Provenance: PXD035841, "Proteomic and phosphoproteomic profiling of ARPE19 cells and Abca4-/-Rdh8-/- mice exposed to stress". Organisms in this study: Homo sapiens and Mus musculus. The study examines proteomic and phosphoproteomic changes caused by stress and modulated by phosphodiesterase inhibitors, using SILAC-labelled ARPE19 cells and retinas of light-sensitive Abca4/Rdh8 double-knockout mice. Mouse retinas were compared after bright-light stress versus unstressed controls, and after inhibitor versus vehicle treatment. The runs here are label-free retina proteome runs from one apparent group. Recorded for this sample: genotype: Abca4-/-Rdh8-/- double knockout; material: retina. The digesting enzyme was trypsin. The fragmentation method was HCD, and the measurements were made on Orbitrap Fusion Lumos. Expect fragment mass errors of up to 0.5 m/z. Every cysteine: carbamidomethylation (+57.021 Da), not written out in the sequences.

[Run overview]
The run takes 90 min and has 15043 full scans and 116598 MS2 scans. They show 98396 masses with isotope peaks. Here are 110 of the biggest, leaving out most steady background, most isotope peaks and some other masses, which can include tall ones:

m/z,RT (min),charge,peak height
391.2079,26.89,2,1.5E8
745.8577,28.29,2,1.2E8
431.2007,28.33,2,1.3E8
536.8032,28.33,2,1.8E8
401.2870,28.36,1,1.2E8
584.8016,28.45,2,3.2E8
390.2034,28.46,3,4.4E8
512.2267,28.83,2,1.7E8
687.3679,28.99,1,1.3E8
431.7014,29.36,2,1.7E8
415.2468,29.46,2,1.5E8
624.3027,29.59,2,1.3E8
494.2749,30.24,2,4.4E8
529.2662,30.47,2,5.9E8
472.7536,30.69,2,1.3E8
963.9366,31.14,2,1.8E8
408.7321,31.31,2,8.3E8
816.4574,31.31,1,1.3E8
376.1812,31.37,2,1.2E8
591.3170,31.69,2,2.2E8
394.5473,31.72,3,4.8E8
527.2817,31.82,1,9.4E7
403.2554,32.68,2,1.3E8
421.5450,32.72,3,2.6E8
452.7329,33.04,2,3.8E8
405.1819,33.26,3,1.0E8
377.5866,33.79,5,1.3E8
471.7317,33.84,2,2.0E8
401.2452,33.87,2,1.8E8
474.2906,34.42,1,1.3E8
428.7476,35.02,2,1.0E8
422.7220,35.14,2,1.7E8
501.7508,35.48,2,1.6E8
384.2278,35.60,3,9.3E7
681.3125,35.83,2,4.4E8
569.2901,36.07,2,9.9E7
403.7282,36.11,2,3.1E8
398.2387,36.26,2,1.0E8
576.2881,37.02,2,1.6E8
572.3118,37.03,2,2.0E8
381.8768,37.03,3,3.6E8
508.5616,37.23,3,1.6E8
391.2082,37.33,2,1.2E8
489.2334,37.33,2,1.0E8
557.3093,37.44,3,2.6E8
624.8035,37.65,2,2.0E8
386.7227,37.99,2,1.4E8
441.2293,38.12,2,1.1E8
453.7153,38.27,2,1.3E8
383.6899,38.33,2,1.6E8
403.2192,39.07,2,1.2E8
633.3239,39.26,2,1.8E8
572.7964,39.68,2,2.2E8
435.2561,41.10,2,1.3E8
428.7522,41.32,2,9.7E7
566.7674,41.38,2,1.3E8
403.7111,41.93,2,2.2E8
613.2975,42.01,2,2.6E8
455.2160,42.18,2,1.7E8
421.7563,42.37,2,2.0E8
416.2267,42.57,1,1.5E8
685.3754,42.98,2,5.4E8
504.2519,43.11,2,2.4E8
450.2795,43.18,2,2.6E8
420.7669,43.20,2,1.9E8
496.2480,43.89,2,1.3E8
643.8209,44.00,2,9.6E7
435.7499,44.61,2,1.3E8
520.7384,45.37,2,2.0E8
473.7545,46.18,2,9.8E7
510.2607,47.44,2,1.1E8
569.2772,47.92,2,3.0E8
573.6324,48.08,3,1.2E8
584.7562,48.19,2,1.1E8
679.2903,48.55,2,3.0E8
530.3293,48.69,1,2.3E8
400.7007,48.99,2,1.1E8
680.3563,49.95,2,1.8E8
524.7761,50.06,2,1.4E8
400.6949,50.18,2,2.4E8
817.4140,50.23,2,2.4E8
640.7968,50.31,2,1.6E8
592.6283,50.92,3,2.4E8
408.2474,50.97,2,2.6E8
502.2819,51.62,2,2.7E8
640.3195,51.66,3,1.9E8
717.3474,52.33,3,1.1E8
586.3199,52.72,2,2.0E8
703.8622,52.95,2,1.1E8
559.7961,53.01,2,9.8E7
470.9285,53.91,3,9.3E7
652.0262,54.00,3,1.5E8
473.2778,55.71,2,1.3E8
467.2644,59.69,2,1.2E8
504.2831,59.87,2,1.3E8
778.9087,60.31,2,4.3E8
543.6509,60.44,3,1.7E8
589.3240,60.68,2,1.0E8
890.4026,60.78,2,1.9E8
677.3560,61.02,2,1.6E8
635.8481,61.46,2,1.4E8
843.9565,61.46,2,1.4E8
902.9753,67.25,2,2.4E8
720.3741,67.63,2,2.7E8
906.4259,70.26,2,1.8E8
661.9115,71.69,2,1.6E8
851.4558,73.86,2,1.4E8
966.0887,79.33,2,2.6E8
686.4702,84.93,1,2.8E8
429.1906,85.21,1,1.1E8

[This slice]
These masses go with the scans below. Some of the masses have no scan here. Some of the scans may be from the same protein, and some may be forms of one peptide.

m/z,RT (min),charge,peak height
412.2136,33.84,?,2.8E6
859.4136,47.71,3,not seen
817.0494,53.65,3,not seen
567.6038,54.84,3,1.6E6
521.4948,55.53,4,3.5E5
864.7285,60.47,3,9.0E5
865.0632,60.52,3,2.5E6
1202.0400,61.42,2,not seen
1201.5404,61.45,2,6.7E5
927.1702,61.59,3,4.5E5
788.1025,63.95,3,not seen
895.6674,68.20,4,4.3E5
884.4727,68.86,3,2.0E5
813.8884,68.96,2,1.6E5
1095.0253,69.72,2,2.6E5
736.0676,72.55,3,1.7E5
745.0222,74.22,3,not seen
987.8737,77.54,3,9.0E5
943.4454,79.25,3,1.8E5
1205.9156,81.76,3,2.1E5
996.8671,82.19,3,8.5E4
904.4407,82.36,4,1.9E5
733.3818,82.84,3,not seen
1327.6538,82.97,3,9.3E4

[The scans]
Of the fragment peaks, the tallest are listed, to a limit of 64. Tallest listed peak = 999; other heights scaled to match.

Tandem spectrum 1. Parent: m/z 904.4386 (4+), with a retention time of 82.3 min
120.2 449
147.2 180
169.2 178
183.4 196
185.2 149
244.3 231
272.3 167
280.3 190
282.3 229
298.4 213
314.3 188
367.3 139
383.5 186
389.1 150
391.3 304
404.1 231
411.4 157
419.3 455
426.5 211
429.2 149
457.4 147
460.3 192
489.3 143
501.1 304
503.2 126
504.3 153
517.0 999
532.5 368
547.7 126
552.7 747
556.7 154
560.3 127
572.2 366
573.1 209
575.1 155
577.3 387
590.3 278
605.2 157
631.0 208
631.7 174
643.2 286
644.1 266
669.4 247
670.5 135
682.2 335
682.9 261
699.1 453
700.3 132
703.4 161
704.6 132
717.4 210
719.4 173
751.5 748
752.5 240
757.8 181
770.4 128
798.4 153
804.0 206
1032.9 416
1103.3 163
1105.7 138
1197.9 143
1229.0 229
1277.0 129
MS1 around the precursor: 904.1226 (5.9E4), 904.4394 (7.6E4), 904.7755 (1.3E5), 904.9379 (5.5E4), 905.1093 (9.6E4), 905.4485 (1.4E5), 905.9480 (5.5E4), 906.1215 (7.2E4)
Peak labels: y1+ +K 147.2; y4+ +PWF 577.3; y7++ +PNM 460.3; y9+ +PS 1103.3; y9++ 552.7; y13++ 804.0; y21++ 1229.0; b7+ 717.4; y4-NH3+ 560.3; b8-H2O+ 798.4; immonium F 120.2
Putative peptide: IGYNPATVPFVPISGWHGDNM(ox)LEPSPNMPWFK - 85%
From: Elongation factor 1-alpha 2 (Eef1a2, P62631)

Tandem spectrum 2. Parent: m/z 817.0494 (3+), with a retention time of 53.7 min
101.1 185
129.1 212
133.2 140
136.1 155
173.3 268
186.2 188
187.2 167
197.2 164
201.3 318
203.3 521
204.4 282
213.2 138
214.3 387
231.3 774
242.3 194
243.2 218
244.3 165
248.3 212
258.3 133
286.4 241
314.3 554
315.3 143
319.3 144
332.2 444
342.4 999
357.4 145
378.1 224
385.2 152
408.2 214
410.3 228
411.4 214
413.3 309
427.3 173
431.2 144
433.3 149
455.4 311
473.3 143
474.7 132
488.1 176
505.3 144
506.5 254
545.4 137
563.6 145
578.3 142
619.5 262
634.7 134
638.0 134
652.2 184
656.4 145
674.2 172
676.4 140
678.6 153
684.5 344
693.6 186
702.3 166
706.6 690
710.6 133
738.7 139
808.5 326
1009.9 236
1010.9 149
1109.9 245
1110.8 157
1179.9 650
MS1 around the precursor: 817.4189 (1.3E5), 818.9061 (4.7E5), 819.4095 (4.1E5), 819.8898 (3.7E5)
Peak labels: y3+ +DGK 319.3; y4+ +W 505.3; y9++ 563.6; y17++ 1009.9; y18+++ +V 706.6; y19++ +T 1109.9; b2+ +TE 231.3; b3+ +T 332.2; b4+ +V 431.2; y2-H2O+ 186.2; b2-H2O+ 213.2; b3-H2O+ 314.3; b4-H2O+ 413.3; a2+ 203.3
Putative peptide: TETVCTFQDGALVQHQQWDGK as its M+1 isotope - 50% or TETVCTFQDGALVQHQQ(deam)WDGK - 20% or TETVCTFQDGALVQHQ(deam)QWDGK - 10% or TETVCTFQDGALVQ(deam)HQQWDGK - 5%
From: Fatty acid-binding protein 5 (Fabp5, Q05816)

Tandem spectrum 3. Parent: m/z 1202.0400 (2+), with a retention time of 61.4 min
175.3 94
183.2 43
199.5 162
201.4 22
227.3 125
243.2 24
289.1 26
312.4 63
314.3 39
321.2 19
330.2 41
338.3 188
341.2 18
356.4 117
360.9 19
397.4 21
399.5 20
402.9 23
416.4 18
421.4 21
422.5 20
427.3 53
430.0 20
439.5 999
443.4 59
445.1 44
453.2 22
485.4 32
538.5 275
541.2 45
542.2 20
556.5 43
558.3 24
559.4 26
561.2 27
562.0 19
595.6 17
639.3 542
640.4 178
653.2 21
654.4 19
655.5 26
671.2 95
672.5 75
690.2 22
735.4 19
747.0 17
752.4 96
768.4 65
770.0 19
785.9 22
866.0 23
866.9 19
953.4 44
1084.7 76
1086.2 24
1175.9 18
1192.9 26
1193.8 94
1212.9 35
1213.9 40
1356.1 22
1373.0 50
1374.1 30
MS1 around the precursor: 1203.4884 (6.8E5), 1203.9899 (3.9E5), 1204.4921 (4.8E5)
Peak labels: y1+ +R 175.3; y3+ +TY 439.5; y4+ +V 538.5; y5+ +T 639.3; y6+ +I 752.4; y9+ +MSN 1084.7; y10+ +Q 1212.9; b2+ +LI 227.3; b3+ +E 356.4; b4+ +A 427.3; b5+ +E 556.5; b6+ +D 671.2; y3-H2O+ 421.4; b7-NH3+ 768.4; a2+ 199.5; y2+ or b3-H2O+ 338.3; p-H2O++ 1192.9; y5+ iso1 640.4
Putative peptide: LIEAEDNMNCQMSNITVTYR as its M+1 isotope - 35% or LIEAEDN(deam)MNCQMSNITVTYR - 20% or LIEAEDNMNCQ(deam)MSNITVTYR - 15% or LIEAEDNMN(deam)CQMSNITVTYR - 15%
From: Small nuclear ribonucleoprotein Sm D3 (Snrpd3, P62320)

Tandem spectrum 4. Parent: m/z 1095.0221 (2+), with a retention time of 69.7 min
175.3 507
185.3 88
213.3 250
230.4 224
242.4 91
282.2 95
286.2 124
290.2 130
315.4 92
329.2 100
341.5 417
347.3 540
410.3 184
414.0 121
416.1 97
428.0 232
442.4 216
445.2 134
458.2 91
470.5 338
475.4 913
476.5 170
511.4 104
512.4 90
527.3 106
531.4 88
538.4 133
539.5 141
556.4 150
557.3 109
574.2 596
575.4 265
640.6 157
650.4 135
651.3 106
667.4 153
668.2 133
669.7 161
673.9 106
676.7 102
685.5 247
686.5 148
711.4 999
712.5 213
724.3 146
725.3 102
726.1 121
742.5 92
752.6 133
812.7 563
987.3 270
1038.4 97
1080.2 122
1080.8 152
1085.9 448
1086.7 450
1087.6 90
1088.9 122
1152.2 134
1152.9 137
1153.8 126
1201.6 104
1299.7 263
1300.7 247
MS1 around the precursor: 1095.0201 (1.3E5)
Peak labels: y1+ +R 175.3; y2+ +D 290.2; y3+ +G 347.3; y4+ +Q 475.4; y5+ +V 574.2; y6+ +H 711.4; y7+ +T 812.7; y10+ +NLL 1152.9; y11+ +F 1299.7; y13++ +GF 752.6; y17++ 987.3; b6+ 556.4; b7+ +E 685.5; b8+ +G 742.5; y3-H2O+ 329.2; y4-NH3+ 458.2; b5-H2O+ 410.3; b6-H2O+ 538.4; b7-H2O+ 667.4; b8-H2O+ or y12++ 724.3; p-H2O++ 1085.9; y4+ iso1 476.5; y5+ iso1 575.4; y6+ iso1 712.5; y10+ iso1 1153.8; y11+ iso1 1300.7
Putative peptide: AGSPDQEGFFNLLTHVQGDR as its M+1 isotope - 50% or AGSPDQEGFFN(deam)LLTHVQGDR - 35%
From: Purkinje cell protein 2 (L7) (Pcp2, A8IK50)

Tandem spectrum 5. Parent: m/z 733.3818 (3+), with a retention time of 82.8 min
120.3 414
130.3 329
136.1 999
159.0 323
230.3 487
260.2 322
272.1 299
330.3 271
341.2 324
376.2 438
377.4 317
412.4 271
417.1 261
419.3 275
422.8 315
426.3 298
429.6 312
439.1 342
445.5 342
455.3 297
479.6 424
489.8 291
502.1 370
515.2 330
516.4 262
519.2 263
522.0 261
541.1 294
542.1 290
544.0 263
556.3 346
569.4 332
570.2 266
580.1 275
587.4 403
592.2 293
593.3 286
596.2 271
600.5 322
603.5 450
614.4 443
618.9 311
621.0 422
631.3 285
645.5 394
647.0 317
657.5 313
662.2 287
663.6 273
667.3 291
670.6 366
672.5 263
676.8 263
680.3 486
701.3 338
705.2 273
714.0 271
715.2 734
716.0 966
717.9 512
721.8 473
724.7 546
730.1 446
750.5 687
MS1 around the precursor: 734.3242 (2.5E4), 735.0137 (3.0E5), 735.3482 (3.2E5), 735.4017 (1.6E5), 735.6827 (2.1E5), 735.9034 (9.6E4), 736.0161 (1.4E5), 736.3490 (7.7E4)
Peak labels: y6+ 750.5; y7++ +S 419.3; b3+ +SAA 230.3; b9+ 670.6; b12++ +VMG 479.6; b13++ +A 515.2; b16-H2O++ 672.5; a5+ 330.3; immonium Y 136.1
Putative peptide: SAAAGALAGVMGAYLGSPIYMVK - 90%
From: Solute carrier family 25 member 35 (Slc25a35, Q5SWT3)

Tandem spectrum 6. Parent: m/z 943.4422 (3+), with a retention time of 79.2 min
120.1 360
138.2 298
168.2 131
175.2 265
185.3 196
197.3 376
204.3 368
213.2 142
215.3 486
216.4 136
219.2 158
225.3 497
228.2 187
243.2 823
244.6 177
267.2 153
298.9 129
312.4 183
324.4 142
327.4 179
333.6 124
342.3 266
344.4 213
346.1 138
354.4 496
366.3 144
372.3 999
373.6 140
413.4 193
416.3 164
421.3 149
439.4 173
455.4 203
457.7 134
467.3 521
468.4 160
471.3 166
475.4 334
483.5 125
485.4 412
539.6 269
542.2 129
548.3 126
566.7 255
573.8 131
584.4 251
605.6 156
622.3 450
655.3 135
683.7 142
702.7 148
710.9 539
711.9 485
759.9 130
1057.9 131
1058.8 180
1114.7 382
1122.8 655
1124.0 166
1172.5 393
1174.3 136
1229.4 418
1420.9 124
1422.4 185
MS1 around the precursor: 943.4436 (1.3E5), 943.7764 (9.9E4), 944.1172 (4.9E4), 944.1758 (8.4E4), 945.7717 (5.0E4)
Peak labels: y1+ +R 175.2; y2+ +H 312.4; y3+ +Y 475.4; y4+ +F 622.3; y9++ 605.6; y11++ +PN 710.9; y17++ 1058.8; y18++ +Q 1122.8; y19++ +V 1172.5; b2+ +EL 243.2; b3+ +E 372.3; b4+ +L 485.4; b5+ +V 584.4; b2-H2O+ 225.3; b4-H2O+ 467.3; a2+ 215.3; immonium F 120.1; b4-H2O+ iso1 468.4
Putative peptide: ELELVQNAFFTDPNDQSAWFYHR as its M+1 isotope - 50% or ELELVQN(deam)AFFTDPNDQSAWFYHR - 20% or ELELVQNAFFTDPNDQ(deam)SAWFYHR - 5% or ELELVQ(deam)NAFFTDPNDQSAWFYHR - 5%
From: Geranylgeranyl transferase type-2 subunit alpha (Rabggta, Q9JHK4)

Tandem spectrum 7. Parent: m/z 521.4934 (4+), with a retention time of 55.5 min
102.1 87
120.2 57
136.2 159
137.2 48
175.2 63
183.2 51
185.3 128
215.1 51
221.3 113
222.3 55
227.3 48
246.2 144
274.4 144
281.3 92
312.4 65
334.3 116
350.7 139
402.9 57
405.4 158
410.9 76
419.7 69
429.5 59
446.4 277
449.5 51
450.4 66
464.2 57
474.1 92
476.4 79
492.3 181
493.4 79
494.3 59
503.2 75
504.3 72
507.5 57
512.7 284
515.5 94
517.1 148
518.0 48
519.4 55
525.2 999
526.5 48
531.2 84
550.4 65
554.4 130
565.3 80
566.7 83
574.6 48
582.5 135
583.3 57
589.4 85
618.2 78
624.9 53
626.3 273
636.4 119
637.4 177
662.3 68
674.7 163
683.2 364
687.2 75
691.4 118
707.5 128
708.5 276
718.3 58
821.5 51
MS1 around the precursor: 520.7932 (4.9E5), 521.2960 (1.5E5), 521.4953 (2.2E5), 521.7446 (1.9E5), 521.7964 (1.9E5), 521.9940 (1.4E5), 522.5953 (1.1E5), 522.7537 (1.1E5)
Peak labels: y1+ +R 175.2; y2+ +H 312.4; y3++ +E 221.3; y4+ +L 554.4; y5+ +H 691.4; y8++ +PLF 525.2; y8+++ 350.7; y9++ +D 582.5; y10++ +S 626.3; y11++ +N 683.2; y13+++ +PE 531.2; b2+ +CL 274.4; b3+ +M 405.4; b4+ +S 492.3; b5+ +P 589.4; b6+ +E 718.3; b10++ 566.7; a2+ 246.2; p-H2O++++ 517.1; immonium F 120.2; b4+ iso1 493.4
Putative peptide: CLMSPENSDPLFHLEHR as its M+1 isotope - 65% or CLMSPEN(deam)SDPLFHLEHR - 15%
From: Guanylate cyclase soluble subunit beta-1 (Gucy1b1, O54865), if the peptide is right

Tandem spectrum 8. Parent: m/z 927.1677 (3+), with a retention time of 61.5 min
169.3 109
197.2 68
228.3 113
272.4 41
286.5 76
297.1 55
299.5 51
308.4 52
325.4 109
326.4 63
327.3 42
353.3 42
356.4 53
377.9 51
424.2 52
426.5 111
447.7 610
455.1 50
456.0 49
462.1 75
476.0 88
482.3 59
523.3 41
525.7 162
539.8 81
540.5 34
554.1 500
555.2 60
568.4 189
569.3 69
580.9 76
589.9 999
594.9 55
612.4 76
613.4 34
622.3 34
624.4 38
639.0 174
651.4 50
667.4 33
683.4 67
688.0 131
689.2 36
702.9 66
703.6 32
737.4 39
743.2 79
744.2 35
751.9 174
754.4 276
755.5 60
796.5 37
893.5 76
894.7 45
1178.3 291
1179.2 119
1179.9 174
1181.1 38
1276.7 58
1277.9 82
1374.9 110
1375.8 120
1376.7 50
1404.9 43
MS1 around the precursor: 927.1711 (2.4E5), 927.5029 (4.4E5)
Peak labels: y2+ +PR 272.4; y5+ +PQA 568.4; y7+ +PM 796.5; y8+ +P 893.5; y8++ 447.7; y12+ 1277.9; y13+ +P 1374.9; y13++ 688.0; b7+ 612.4; b8+ +A 683.4; b9+ +A 754.4; b9++ 377.9; b10++ +P 426.5; b11++ +V 476.0; b12++ +V 525.7; b13++ +G 554.1; b15+ +AV 1276.7; b15++ 639.0; b16+ +Q 1404.9; b16++ 702.9; y3-H2O+ 325.4; b6-H2O+ 523.3; b9-NH3+ 737.4; y14++ or b17++ 751.9; y5+ iso1 569.3; b7+ iso1 613.4; b9+ iso1 755.5
Putative peptide: KAVQGGAAAPVVGAVQPVPGMPPMPQAPR as its M+1 isotope - 90%
From: U1 small nuclear ribonucleoprotein A (Snrpa, Q62189)

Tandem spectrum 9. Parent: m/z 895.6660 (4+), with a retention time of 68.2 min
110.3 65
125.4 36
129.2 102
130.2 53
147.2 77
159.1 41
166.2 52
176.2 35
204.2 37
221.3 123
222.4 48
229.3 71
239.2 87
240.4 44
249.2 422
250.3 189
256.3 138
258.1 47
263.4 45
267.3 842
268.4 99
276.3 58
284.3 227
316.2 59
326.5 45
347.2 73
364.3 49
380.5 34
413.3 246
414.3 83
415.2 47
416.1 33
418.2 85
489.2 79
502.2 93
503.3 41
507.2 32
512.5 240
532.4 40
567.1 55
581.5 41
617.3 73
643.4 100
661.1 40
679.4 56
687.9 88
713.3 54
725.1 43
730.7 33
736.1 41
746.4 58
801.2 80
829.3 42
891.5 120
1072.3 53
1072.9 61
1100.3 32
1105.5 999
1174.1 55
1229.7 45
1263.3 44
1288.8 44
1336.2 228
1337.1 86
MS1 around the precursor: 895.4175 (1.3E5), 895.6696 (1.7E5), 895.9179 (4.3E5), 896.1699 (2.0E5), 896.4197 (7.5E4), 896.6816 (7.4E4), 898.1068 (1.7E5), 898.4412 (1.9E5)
Peak labels: y1+ +K 147.2; y3+ +AE 347.2; y4+ +A 418.2; y5+ +A 489.2; y6+ +Q 617.3; y7+ +E 746.4; y9++ +KE 502.2; y12++ +EIE 687.9; y14++ +PE 801.2; y20++ 1229.7; b3+ +EHP 364.3; y2-H2O+ 258.1; b2-H2O+ 249.2; a2+ 239.2; immonium W 159.1
Putative peptide: EHPWEVMPDLYFYRDPEEIEKEEQAAAEK as its M+1 isotope - 80%
From: Small ribosomal subunit protein uS2 (Rpsa, P14206) (or a close relative), if the peptide is right

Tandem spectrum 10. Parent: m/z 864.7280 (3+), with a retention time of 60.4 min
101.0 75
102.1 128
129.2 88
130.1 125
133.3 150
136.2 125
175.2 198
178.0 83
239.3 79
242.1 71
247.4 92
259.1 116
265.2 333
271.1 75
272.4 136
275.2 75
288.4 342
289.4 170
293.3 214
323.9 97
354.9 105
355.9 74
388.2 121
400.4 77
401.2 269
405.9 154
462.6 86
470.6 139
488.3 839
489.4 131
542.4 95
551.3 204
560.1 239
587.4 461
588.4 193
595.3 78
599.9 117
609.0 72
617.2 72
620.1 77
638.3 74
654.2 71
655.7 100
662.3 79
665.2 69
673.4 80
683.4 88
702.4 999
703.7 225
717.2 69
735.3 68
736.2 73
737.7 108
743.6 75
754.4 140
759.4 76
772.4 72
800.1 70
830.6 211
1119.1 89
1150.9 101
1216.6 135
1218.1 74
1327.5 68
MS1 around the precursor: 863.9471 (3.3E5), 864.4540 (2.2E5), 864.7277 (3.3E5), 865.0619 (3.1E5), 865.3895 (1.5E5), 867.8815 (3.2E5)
Peak labels: y1+ +R 175.2; y2+ +L 288.4; y3+ +L 401.2; y4+ +S 488.3; y5+ +V 587.4; y6+ +D 702.4; y7+ +Q 830.6; y9++ +CQ 560.1; y18++ 1150.9; b2+ +EY 293.3; b6+ 772.4; b9+ +WEE 1216.6; b9++ 609.0; b10++ +E 673.4; b11++ +E 737.7; y2-NH3+ 271.1; b2-H2O+ 275.2; b3-H2O+ 388.2; b5-H2O+ 617.2; b6-H2O+ 754.4; b10-H2O+ 1327.5; a1+ 102.1; a2+ 265.2; immonium Y 136.2; y4+ iso1 489.4; y5+ iso1 588.4
Putative peptide: EYLQTHWEEEECQQDVSLLR - 99%
From: Enolase-phosphatase E1 (Enoph1, Q8BGB7)

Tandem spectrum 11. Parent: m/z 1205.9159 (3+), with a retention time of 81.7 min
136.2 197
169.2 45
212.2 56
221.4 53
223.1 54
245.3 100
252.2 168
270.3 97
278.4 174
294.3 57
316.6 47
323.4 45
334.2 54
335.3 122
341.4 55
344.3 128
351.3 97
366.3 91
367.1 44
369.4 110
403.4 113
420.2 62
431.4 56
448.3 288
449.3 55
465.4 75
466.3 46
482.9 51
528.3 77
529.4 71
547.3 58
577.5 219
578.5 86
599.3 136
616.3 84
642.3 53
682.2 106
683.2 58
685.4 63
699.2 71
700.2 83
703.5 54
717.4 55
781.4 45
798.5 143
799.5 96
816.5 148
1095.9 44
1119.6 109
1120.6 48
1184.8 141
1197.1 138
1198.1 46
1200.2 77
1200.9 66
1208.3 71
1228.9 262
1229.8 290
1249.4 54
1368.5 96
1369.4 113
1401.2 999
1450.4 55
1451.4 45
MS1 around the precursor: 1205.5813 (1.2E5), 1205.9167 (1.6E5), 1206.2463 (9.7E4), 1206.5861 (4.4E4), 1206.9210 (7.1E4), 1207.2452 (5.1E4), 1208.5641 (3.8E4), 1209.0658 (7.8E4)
Peak labels: y2+ +FK 294.3; y4+ +PW 577.5; y9+ 1119.6; y21++ 1228.9; b3+ +IGY 334.2; b4+ +N 448.3; b6+ +PA 616.3; b7+ +T 717.4; b8+ +V 816.5; b4-NH3+ 431.4; b5-NH3+ 528.3; b6-NH3+ 599.3; b8-H2O+ 798.5; immonium Y 136.2; b4+ iso1 449.3; y4+ iso1 578.5; y9+ iso1 1120.6
Putative peptide: IGYNPATVPFVPISGWHGDNMLEPSPNM(ox)PWFK as its M+1 isotope - 40% or IGYNPATVPFVPISGWHGDNMLEPSPN(deam)M(ox)PWFK - 30% or IGYNPATVPFVPISGWHGDN(deam)MLEPSPNM(ox)PWFK - 10%
From: Elongation factor 1-alpha 2 (Eef1a2, P62631), if the peptide is right

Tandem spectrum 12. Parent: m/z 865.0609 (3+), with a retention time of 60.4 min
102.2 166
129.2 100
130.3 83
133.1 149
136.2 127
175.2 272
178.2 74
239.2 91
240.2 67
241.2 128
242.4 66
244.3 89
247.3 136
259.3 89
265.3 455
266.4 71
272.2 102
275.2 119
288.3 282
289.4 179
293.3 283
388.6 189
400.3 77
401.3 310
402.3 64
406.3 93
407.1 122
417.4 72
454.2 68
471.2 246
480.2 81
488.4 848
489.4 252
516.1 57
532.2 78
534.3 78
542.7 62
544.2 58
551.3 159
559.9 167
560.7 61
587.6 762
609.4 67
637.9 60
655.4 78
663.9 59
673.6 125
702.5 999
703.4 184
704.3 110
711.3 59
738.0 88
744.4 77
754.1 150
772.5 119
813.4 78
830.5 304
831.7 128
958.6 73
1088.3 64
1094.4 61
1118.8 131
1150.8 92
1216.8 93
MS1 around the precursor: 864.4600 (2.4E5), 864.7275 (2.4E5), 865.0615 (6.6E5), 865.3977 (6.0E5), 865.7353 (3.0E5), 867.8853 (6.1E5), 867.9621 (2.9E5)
Peak labels: y1+ +R 175.2; y2+ +L 288.3; y3+ +L 401.3; y4+ +S 488.4; y5+ +V 587.6; y6+ +D 702.5; y7+ +Q 830.5; y9+ +CQ 1118.8; y9++ 559.9; y17++ 1094.4; y18++ +L 1150.8; b2+ +EY 293.3; b3+ +L 406.3; b4+ +Q 534.3; b6+ +TH 772.5; b10++ 673.6; b11++ +E 738.0; b2-H2O+ 275.2; a1+ 102.2; a2+ 265.3; y8++ or b7++ 480.2; immonium Y 136.2; y3+ iso1 402.3; y4+ iso1 489.4; y6+ iso1 703.4; y7+ iso1 831.7
Putative peptide: EYLQTHWEEEECQQDVSLLR as its M+1 isotope - 90%
From: Enolase-phosphatase E1 (Enoph1, Q8BGB7)

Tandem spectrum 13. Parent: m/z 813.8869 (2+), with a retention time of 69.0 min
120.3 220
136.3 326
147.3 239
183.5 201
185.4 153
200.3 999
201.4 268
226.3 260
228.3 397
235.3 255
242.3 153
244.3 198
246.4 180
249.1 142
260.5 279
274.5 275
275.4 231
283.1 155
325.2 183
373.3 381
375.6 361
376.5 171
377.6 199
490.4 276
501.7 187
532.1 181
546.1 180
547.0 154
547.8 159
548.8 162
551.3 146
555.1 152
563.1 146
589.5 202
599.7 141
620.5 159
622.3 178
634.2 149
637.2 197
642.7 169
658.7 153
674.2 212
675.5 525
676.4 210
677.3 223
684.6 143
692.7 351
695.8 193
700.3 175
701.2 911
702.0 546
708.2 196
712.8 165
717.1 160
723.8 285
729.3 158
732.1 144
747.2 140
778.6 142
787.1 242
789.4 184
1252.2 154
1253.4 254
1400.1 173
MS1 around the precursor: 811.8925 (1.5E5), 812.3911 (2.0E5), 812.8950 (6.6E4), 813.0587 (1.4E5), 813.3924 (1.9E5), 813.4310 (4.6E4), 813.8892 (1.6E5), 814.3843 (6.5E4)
Peak labels: y1+ +K 147.3; y5+ 589.5; b2+ +NL 228.3; b4+ +FD 490.4; y2-H2O+ 242.3; a2+ 200.3; immonium F 120.3
Putative peptide: NLFDMCGISEAQ(deam)LK - 50% or NLFDMCGISEAQLK as its M+1 isotope - 35%
From: Actin nucleation-promoting factor WASL (Wasl, Q91YD9)

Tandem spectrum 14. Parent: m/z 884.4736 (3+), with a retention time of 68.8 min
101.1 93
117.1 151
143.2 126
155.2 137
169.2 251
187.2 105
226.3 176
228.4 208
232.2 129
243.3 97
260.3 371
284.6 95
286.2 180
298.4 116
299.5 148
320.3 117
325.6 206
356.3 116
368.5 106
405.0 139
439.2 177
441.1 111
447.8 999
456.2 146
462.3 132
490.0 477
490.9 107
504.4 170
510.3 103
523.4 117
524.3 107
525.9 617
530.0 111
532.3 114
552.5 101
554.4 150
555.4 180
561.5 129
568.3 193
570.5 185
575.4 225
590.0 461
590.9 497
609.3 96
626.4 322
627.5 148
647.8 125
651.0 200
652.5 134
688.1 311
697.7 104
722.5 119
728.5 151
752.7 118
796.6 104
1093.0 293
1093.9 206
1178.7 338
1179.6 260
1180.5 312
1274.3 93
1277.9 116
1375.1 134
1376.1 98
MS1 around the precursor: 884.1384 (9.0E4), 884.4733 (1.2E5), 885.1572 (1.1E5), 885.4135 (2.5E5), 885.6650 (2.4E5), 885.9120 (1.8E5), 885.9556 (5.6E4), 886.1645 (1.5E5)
Peak labels: nothing assigned
Putative peptide: unknown

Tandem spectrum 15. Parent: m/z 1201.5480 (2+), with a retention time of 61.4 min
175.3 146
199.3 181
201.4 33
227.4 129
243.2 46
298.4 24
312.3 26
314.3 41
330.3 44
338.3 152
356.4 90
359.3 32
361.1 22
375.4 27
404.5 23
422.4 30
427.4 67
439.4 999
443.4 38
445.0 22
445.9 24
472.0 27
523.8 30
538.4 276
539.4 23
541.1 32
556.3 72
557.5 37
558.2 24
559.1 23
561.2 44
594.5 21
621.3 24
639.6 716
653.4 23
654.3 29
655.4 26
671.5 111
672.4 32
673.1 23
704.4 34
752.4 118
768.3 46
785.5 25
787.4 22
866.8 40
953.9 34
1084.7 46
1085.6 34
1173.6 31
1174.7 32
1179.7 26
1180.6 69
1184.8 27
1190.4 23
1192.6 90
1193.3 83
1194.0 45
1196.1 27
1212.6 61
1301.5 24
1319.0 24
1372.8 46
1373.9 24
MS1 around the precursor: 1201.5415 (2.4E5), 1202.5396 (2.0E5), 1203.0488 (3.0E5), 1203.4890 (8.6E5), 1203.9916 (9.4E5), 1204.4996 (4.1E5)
Peak labels: y1+ +R 175.3; y3+ +TY 439.4; y5+ +TV 639.6; y6+ +I 752.4; y9+ +MSN 1084.7; y10+ +Q 1212.6; y11+ +C 1372.8; b2+ +LI 227.4; b3+ +E 356.4; b4+ +A 427.4; b5+ +E 556.3; b6+ +D 671.5; b7+ +N 785.5; y3-NH3+ 422.4; b6-H2O+ 653.4; b7-NH3+ 768.3; b10-NH3+ 1173.6; a2+ 199.3; y2+ or b3-H2O+ 338.3; y4+ or b5-H2O+ 538.4; p-H2O++ 1192.6; b6+ iso1 672.4; y9+ iso1 1085.6; y11+ iso1 1373.9
Putative peptide: LIEAEDNMNCQMSNITVTYR - 99%
From: Small nuclear ribonucleoprotein Sm D3 (Snrpd3, P62320)

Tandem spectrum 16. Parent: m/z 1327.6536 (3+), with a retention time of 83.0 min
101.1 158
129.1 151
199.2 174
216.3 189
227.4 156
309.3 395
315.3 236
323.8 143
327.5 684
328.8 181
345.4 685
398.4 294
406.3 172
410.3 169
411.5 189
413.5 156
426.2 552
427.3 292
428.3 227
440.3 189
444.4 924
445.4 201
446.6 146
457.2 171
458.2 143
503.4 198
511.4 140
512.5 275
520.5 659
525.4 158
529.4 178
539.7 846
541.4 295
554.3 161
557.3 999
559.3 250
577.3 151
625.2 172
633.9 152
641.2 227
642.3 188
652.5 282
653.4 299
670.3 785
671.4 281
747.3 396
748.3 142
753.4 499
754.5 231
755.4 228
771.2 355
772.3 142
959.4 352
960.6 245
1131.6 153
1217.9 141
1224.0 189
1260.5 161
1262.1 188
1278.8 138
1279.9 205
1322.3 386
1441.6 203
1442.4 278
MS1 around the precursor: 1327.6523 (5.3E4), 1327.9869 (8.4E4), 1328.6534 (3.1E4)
Peak labels: y4+ 406.3; y5+ +N 520.5; y7+ +NI 747.3; y9+ +PD 959.4; y11+ +GD 1131.6; y12+ +E 1260.5; y26++ 1441.6; b4+ 444.4; b5+ +L 557.3; b6+ +L 670.3; b7+ +T 771.2; y1-H2O+ 129.1; b4-H2O+ 426.2; b7-H2O+ 753.4; b4+ iso1 445.4; b6+ iso1 671.4; y7+ iso1 748.3; b7-H2O+ iso1 754.5; b7+ iso1 772.3; y9+ iso1 960.6
Putative peptide: ESQVLLTLTNPVENLTHVTLLECDEGDPDNINSTAK as its M+1 isotope - 50% or ESQVLLTLTNPVEN(deam)LTHVTLLECDEGDPDNINSTAK - 25% or ESQVLLTLTN(deam)PVENLTHVTLLECDEGDPDNINSTAK - 10%
From: Dynactin subunit 4 (Dctn4, Q8CBY8), if the peptide is right

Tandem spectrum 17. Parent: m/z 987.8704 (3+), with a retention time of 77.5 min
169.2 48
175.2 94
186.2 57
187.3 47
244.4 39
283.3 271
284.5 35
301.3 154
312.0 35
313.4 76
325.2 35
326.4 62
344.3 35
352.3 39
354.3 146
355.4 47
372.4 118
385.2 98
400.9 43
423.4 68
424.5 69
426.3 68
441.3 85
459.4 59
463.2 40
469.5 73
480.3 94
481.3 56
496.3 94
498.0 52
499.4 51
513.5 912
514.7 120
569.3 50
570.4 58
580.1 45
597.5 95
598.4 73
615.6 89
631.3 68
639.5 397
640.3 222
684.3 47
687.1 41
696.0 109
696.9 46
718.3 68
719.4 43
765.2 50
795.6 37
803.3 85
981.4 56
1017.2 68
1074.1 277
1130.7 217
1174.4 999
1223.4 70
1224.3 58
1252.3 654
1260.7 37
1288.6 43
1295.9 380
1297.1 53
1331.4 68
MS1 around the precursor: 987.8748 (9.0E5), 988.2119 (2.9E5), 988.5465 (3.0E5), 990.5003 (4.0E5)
Peak labels: nothing assigned
Putative peptide: unassigned

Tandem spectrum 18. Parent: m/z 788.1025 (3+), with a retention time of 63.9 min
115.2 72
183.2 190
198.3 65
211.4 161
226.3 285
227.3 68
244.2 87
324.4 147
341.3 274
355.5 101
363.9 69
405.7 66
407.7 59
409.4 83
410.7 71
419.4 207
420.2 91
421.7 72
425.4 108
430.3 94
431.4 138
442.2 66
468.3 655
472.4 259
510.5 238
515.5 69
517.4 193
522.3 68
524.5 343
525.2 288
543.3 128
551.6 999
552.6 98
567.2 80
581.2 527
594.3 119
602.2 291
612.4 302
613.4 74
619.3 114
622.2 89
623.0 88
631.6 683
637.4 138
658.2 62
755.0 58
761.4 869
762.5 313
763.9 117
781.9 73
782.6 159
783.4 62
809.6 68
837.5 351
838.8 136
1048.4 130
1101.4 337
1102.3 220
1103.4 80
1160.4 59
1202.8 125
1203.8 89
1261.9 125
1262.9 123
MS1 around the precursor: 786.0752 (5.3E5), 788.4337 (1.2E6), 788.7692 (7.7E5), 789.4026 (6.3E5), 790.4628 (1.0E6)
Peak labels: y3+ +SFR 409.4; y4+ +L 522.3; y7+ +PAA 761.4; y10+ +PQD 1101.4; y10++ 551.6; y11+ +T 1202.8; y11++ 602.2; y12++ +L 658.2; y14++ +PL 763.9; b5+ 525.2; b6+ +S 612.4; b7++ +P 355.5; b8+ +Q 837.5; b8++ 419.4; b10++ +PL 524.5; b11+ +L 1160.4; b11++ 581.2; b12+ +T 1261.9; b12++ 631.6; b6-H2O+ 594.3; b12-H2O++ 622.2; b6+ iso1 613.4; y7+ iso1 762.5; y10+ iso1 1102.3; y11+ iso1 1203.8; b12+ iso1 1262.9
Putative peptide: RPGTLSPQPLLTPQDPAALSFR - 99%
From: Purkinje cell protein 2 (L7) (Pcp2, A8IK50)

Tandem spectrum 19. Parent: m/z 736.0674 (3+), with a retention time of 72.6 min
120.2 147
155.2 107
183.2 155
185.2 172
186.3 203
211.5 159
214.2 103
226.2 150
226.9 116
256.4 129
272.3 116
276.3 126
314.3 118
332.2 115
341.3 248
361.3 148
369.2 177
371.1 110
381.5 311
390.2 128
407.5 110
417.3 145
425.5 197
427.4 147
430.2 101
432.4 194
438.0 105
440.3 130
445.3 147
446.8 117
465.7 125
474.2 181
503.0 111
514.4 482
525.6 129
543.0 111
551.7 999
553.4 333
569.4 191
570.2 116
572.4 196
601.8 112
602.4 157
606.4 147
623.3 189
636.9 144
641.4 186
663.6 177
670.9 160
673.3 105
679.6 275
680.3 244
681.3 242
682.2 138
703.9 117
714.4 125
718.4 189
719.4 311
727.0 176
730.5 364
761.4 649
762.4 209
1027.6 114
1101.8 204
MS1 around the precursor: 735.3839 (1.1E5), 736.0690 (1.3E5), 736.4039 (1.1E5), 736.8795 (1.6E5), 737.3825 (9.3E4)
Compared with scan 18, the neutral mass is about 156.11 Da lighter. Shared peaks include scan 18's y7+ and y10++. Moved by the same mass: scan 18's b5+ to 369.2 (b4+ here).
Peak labels: y7+ 761.4; y7++ 381.5; y10++ +PQD 551.7; b2+ +PG 155.2; b4+ +TL 369.2; b10++ or y9++ 503.0; b6+ or b11++ 553.4; y11++ or b12++ 601.8; p-H2O+++ 730.5; immonium F 120.2; y7+ iso1 762.4
Putative peptide: PGTLSPQPLLTPQDPAALSFR - 99%
From: Purkinje cell protein 2 (L7) (Pcp2, A8IK50)

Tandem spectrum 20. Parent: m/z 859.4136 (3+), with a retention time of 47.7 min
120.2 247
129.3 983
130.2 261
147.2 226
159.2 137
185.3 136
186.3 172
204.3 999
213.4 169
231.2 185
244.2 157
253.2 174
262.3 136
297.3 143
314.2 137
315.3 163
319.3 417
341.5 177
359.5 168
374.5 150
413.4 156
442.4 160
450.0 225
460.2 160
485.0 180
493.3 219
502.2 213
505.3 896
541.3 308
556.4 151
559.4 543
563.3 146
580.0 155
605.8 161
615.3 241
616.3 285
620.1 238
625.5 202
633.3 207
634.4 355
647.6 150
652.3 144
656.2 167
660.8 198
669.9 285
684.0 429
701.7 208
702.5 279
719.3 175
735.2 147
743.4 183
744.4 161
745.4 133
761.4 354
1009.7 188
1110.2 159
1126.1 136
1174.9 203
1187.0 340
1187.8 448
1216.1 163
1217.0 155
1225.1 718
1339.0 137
Peak labels: y1+ +K 147.2; y2+ +G 204.3; y3+ +D 319.3; y4+ +W 505.3; y4++ 253.2; y5+ +Q 633.3; y6+ +Q 761.4; y7++ +H 450.0; y9++ +VQ 563.3; y12++ +GAL 684.0; y17++ 1009.7; b4+ 460.2; b5+ +V 559.4; b6+ +C 719.3; b10++ 605.8; b11++ +G 634.4; b12++ +A 669.9; b20++ 1187.0; y2-H2O+ 186.3; y5-H2O+ 615.3; y6-H2O+ 743.4; b5-H2O+ 541.3; b11-H2O++ 625.5; y10++ or y16+++ 620.1; immonium F 120.2; immonium W 159.2
Putative peptide: KTETVCTFQDGALVQHQQWDGK - 99%
From: Fatty acid-binding protein 5 (Fabp5, Q05816)

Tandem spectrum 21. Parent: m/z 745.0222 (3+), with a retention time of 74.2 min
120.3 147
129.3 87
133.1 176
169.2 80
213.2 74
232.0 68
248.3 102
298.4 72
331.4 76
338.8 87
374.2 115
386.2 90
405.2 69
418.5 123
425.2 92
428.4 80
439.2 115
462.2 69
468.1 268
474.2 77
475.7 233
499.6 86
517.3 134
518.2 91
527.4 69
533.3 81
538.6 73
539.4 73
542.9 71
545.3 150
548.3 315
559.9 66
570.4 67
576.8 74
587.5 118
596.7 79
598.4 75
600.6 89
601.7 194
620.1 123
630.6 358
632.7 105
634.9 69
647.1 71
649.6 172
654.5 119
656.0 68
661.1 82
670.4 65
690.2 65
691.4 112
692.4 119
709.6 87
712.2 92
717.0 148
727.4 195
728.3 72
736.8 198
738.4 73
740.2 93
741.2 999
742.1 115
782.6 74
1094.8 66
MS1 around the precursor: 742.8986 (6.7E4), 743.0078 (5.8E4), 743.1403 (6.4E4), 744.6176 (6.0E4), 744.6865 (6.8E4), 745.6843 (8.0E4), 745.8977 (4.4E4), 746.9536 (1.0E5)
Peak labels: nothing assigned
Putative peptide: not identified

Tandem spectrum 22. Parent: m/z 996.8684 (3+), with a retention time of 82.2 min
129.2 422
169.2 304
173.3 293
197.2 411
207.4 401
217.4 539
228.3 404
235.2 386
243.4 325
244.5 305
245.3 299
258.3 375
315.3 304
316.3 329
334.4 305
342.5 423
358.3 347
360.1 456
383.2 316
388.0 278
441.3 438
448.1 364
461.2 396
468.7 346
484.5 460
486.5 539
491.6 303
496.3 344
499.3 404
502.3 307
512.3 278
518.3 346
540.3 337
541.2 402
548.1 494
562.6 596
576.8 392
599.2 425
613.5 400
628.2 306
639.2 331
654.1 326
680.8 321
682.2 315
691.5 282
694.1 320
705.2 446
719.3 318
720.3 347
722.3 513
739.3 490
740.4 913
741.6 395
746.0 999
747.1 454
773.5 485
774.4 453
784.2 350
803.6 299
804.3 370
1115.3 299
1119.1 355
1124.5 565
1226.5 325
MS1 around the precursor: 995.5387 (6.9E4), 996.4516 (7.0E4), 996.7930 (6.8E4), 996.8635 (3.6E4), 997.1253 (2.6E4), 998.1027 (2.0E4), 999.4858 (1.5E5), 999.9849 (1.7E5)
Peak labels: nothing assigned
Putative peptide: unassigned

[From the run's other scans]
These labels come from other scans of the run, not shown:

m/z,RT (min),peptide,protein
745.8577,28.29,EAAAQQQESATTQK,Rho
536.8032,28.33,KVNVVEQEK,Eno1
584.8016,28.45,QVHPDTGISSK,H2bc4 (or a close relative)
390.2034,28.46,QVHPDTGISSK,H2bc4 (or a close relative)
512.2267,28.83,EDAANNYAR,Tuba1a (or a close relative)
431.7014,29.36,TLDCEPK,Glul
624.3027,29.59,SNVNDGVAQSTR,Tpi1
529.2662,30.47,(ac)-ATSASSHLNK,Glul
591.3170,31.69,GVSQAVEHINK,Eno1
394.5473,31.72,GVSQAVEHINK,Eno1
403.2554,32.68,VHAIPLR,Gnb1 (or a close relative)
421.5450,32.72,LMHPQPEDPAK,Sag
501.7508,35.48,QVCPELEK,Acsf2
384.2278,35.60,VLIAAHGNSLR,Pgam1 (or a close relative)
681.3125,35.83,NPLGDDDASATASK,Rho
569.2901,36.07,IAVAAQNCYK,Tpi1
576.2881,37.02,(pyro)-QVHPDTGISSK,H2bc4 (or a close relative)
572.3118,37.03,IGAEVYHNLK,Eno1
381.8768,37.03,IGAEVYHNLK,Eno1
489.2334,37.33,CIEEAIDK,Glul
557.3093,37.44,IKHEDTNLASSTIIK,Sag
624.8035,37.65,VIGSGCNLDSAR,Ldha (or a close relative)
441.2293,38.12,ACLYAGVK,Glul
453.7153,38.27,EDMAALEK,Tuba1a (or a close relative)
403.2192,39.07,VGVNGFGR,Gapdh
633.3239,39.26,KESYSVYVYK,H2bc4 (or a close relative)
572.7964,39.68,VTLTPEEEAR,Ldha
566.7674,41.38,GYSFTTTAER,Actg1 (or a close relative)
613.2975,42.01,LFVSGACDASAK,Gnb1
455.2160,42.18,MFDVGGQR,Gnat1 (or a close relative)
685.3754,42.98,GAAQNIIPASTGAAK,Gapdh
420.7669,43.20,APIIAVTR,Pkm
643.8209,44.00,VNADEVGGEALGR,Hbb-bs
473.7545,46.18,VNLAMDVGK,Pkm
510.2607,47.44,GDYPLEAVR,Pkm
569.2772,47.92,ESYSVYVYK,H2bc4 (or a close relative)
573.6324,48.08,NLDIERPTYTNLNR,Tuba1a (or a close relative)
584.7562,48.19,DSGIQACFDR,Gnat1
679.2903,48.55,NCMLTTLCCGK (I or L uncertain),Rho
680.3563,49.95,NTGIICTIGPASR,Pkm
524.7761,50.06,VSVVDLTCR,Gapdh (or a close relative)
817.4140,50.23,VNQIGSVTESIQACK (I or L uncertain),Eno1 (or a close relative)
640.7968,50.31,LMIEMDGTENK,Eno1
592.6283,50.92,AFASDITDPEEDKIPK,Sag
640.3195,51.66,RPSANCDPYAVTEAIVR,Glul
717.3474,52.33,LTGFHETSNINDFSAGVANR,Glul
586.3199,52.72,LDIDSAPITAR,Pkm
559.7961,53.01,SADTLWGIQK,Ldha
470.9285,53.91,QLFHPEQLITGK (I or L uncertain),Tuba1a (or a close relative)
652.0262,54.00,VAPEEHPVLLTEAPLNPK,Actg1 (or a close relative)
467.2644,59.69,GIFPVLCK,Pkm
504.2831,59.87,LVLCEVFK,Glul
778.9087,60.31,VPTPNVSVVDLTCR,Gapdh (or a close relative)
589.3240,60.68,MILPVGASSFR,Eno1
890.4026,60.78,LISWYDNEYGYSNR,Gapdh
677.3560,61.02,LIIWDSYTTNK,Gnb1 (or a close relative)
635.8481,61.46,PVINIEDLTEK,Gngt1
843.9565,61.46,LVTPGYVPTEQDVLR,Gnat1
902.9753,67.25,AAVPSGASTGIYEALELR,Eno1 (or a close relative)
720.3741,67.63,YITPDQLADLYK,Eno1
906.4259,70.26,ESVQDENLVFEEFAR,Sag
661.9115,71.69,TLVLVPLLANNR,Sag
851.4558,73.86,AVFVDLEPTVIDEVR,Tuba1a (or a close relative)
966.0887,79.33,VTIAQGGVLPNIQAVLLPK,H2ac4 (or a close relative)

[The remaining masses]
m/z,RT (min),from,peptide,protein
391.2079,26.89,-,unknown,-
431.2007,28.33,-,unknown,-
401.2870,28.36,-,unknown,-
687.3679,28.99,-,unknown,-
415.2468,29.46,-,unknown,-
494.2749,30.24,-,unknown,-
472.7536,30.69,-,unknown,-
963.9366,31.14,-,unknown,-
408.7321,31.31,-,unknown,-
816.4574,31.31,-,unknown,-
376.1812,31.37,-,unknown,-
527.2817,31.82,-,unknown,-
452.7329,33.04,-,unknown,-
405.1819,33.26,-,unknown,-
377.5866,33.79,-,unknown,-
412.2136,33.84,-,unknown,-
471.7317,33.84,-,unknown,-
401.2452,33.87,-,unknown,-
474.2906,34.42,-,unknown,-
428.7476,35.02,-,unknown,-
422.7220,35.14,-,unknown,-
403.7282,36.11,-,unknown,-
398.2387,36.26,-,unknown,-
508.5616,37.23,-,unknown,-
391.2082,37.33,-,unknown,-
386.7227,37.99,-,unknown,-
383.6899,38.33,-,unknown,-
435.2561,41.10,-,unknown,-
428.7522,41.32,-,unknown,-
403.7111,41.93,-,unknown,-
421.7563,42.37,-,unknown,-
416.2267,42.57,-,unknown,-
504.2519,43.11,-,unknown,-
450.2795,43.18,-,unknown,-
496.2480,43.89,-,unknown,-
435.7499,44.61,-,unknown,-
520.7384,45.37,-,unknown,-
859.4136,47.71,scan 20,KTETVCTFQDGALVQHQQWDGK,Fabp5
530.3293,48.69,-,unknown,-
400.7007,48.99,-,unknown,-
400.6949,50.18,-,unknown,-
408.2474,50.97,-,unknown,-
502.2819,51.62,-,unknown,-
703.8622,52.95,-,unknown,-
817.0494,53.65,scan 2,TETVCTFQDGALVQHQQWDGK as its M+1 isotope (modification uncertain),Fabp5
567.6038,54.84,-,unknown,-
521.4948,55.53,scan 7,CLMSPENSDPLFHLEHR as its M+1 isotope (uncertain),"Gucy1b1, if the peptide is right"
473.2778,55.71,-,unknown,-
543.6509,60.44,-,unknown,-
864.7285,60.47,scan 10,EYLQTHWEEEECQQDVSLLR,Enoph1
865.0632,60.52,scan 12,EYLQTHWEEEECQQDVSLLR as its M+1 isotope,Enoph1
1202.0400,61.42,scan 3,LIEAEDNMNCQMSNITVTYR as its M+1 isotope (modification uncertain),Snrpd3
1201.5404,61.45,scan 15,LIEAEDNMNCQMSNITVTYR,Snrpd3
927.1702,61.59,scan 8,KAVQGGAAAPVVGAVQPVPGMPPMPQAPR as its M+1 isotope,Snrpa
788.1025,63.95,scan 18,RPGTLSPQPLLTPQDPAALSFR,Pcp2
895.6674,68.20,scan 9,EHPWEVMPDLYFYRDPEEIEKEEQAAAEK as its M+1 isotope (uncertain),"Rpsa (or a close relative), if the peptide is right"
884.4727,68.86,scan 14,unknown,-
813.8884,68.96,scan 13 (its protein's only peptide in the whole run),NLFDMCGISEAQ(deam)LK (uncertain),Wasl (rests on one peptide)
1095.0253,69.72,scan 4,AGSPDQEGFFNLLTHVQGDR as its M+1 isotope (uncertain),Pcp2
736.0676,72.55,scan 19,PGTLSPQPLLTPQDPAALSFR,Pcp2
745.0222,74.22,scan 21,unknown,-
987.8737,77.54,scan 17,unknown,-
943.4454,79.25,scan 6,ELELVQNAFFTDPNDQSAWFYHR as its M+1 isotope (modification uncertain),Rabggta
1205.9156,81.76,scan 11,IGYNPATVPFVPISGWHGDNMLEPSPNM(ox)PWFK as its M+1 isotope (only a guess),"Eef1a2, if the peptide is right"
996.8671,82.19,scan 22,unknown,-
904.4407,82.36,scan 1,IGYNPATVPFVPISGWHGDNM(ox)LEPSPNMPWFK,Eef1a2
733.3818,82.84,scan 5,SAAAGALAGVMGAYLGSPIYMVK,Slc25a35
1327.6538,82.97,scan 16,ESQVLLTLTNPVENLTHVTLLECDEGDPDNINSTAK as its M+1 isotope (only a guess),"Dctn4, if the peptide is right"
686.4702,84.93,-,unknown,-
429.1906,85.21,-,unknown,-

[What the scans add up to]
- Scans 2 and 20: 2 peptides of Fatty acid-binding protein 5 (Fabp5, Q05816). These scans cover residues 82-103 of its 135 residues.
- Scans 4, 18 and 19: 3 peptides of Purkinje cell protein 2 (L7) (Pcp2, A8IK50). These scans cover residues 18-37 and 103-124 of its 136 residues.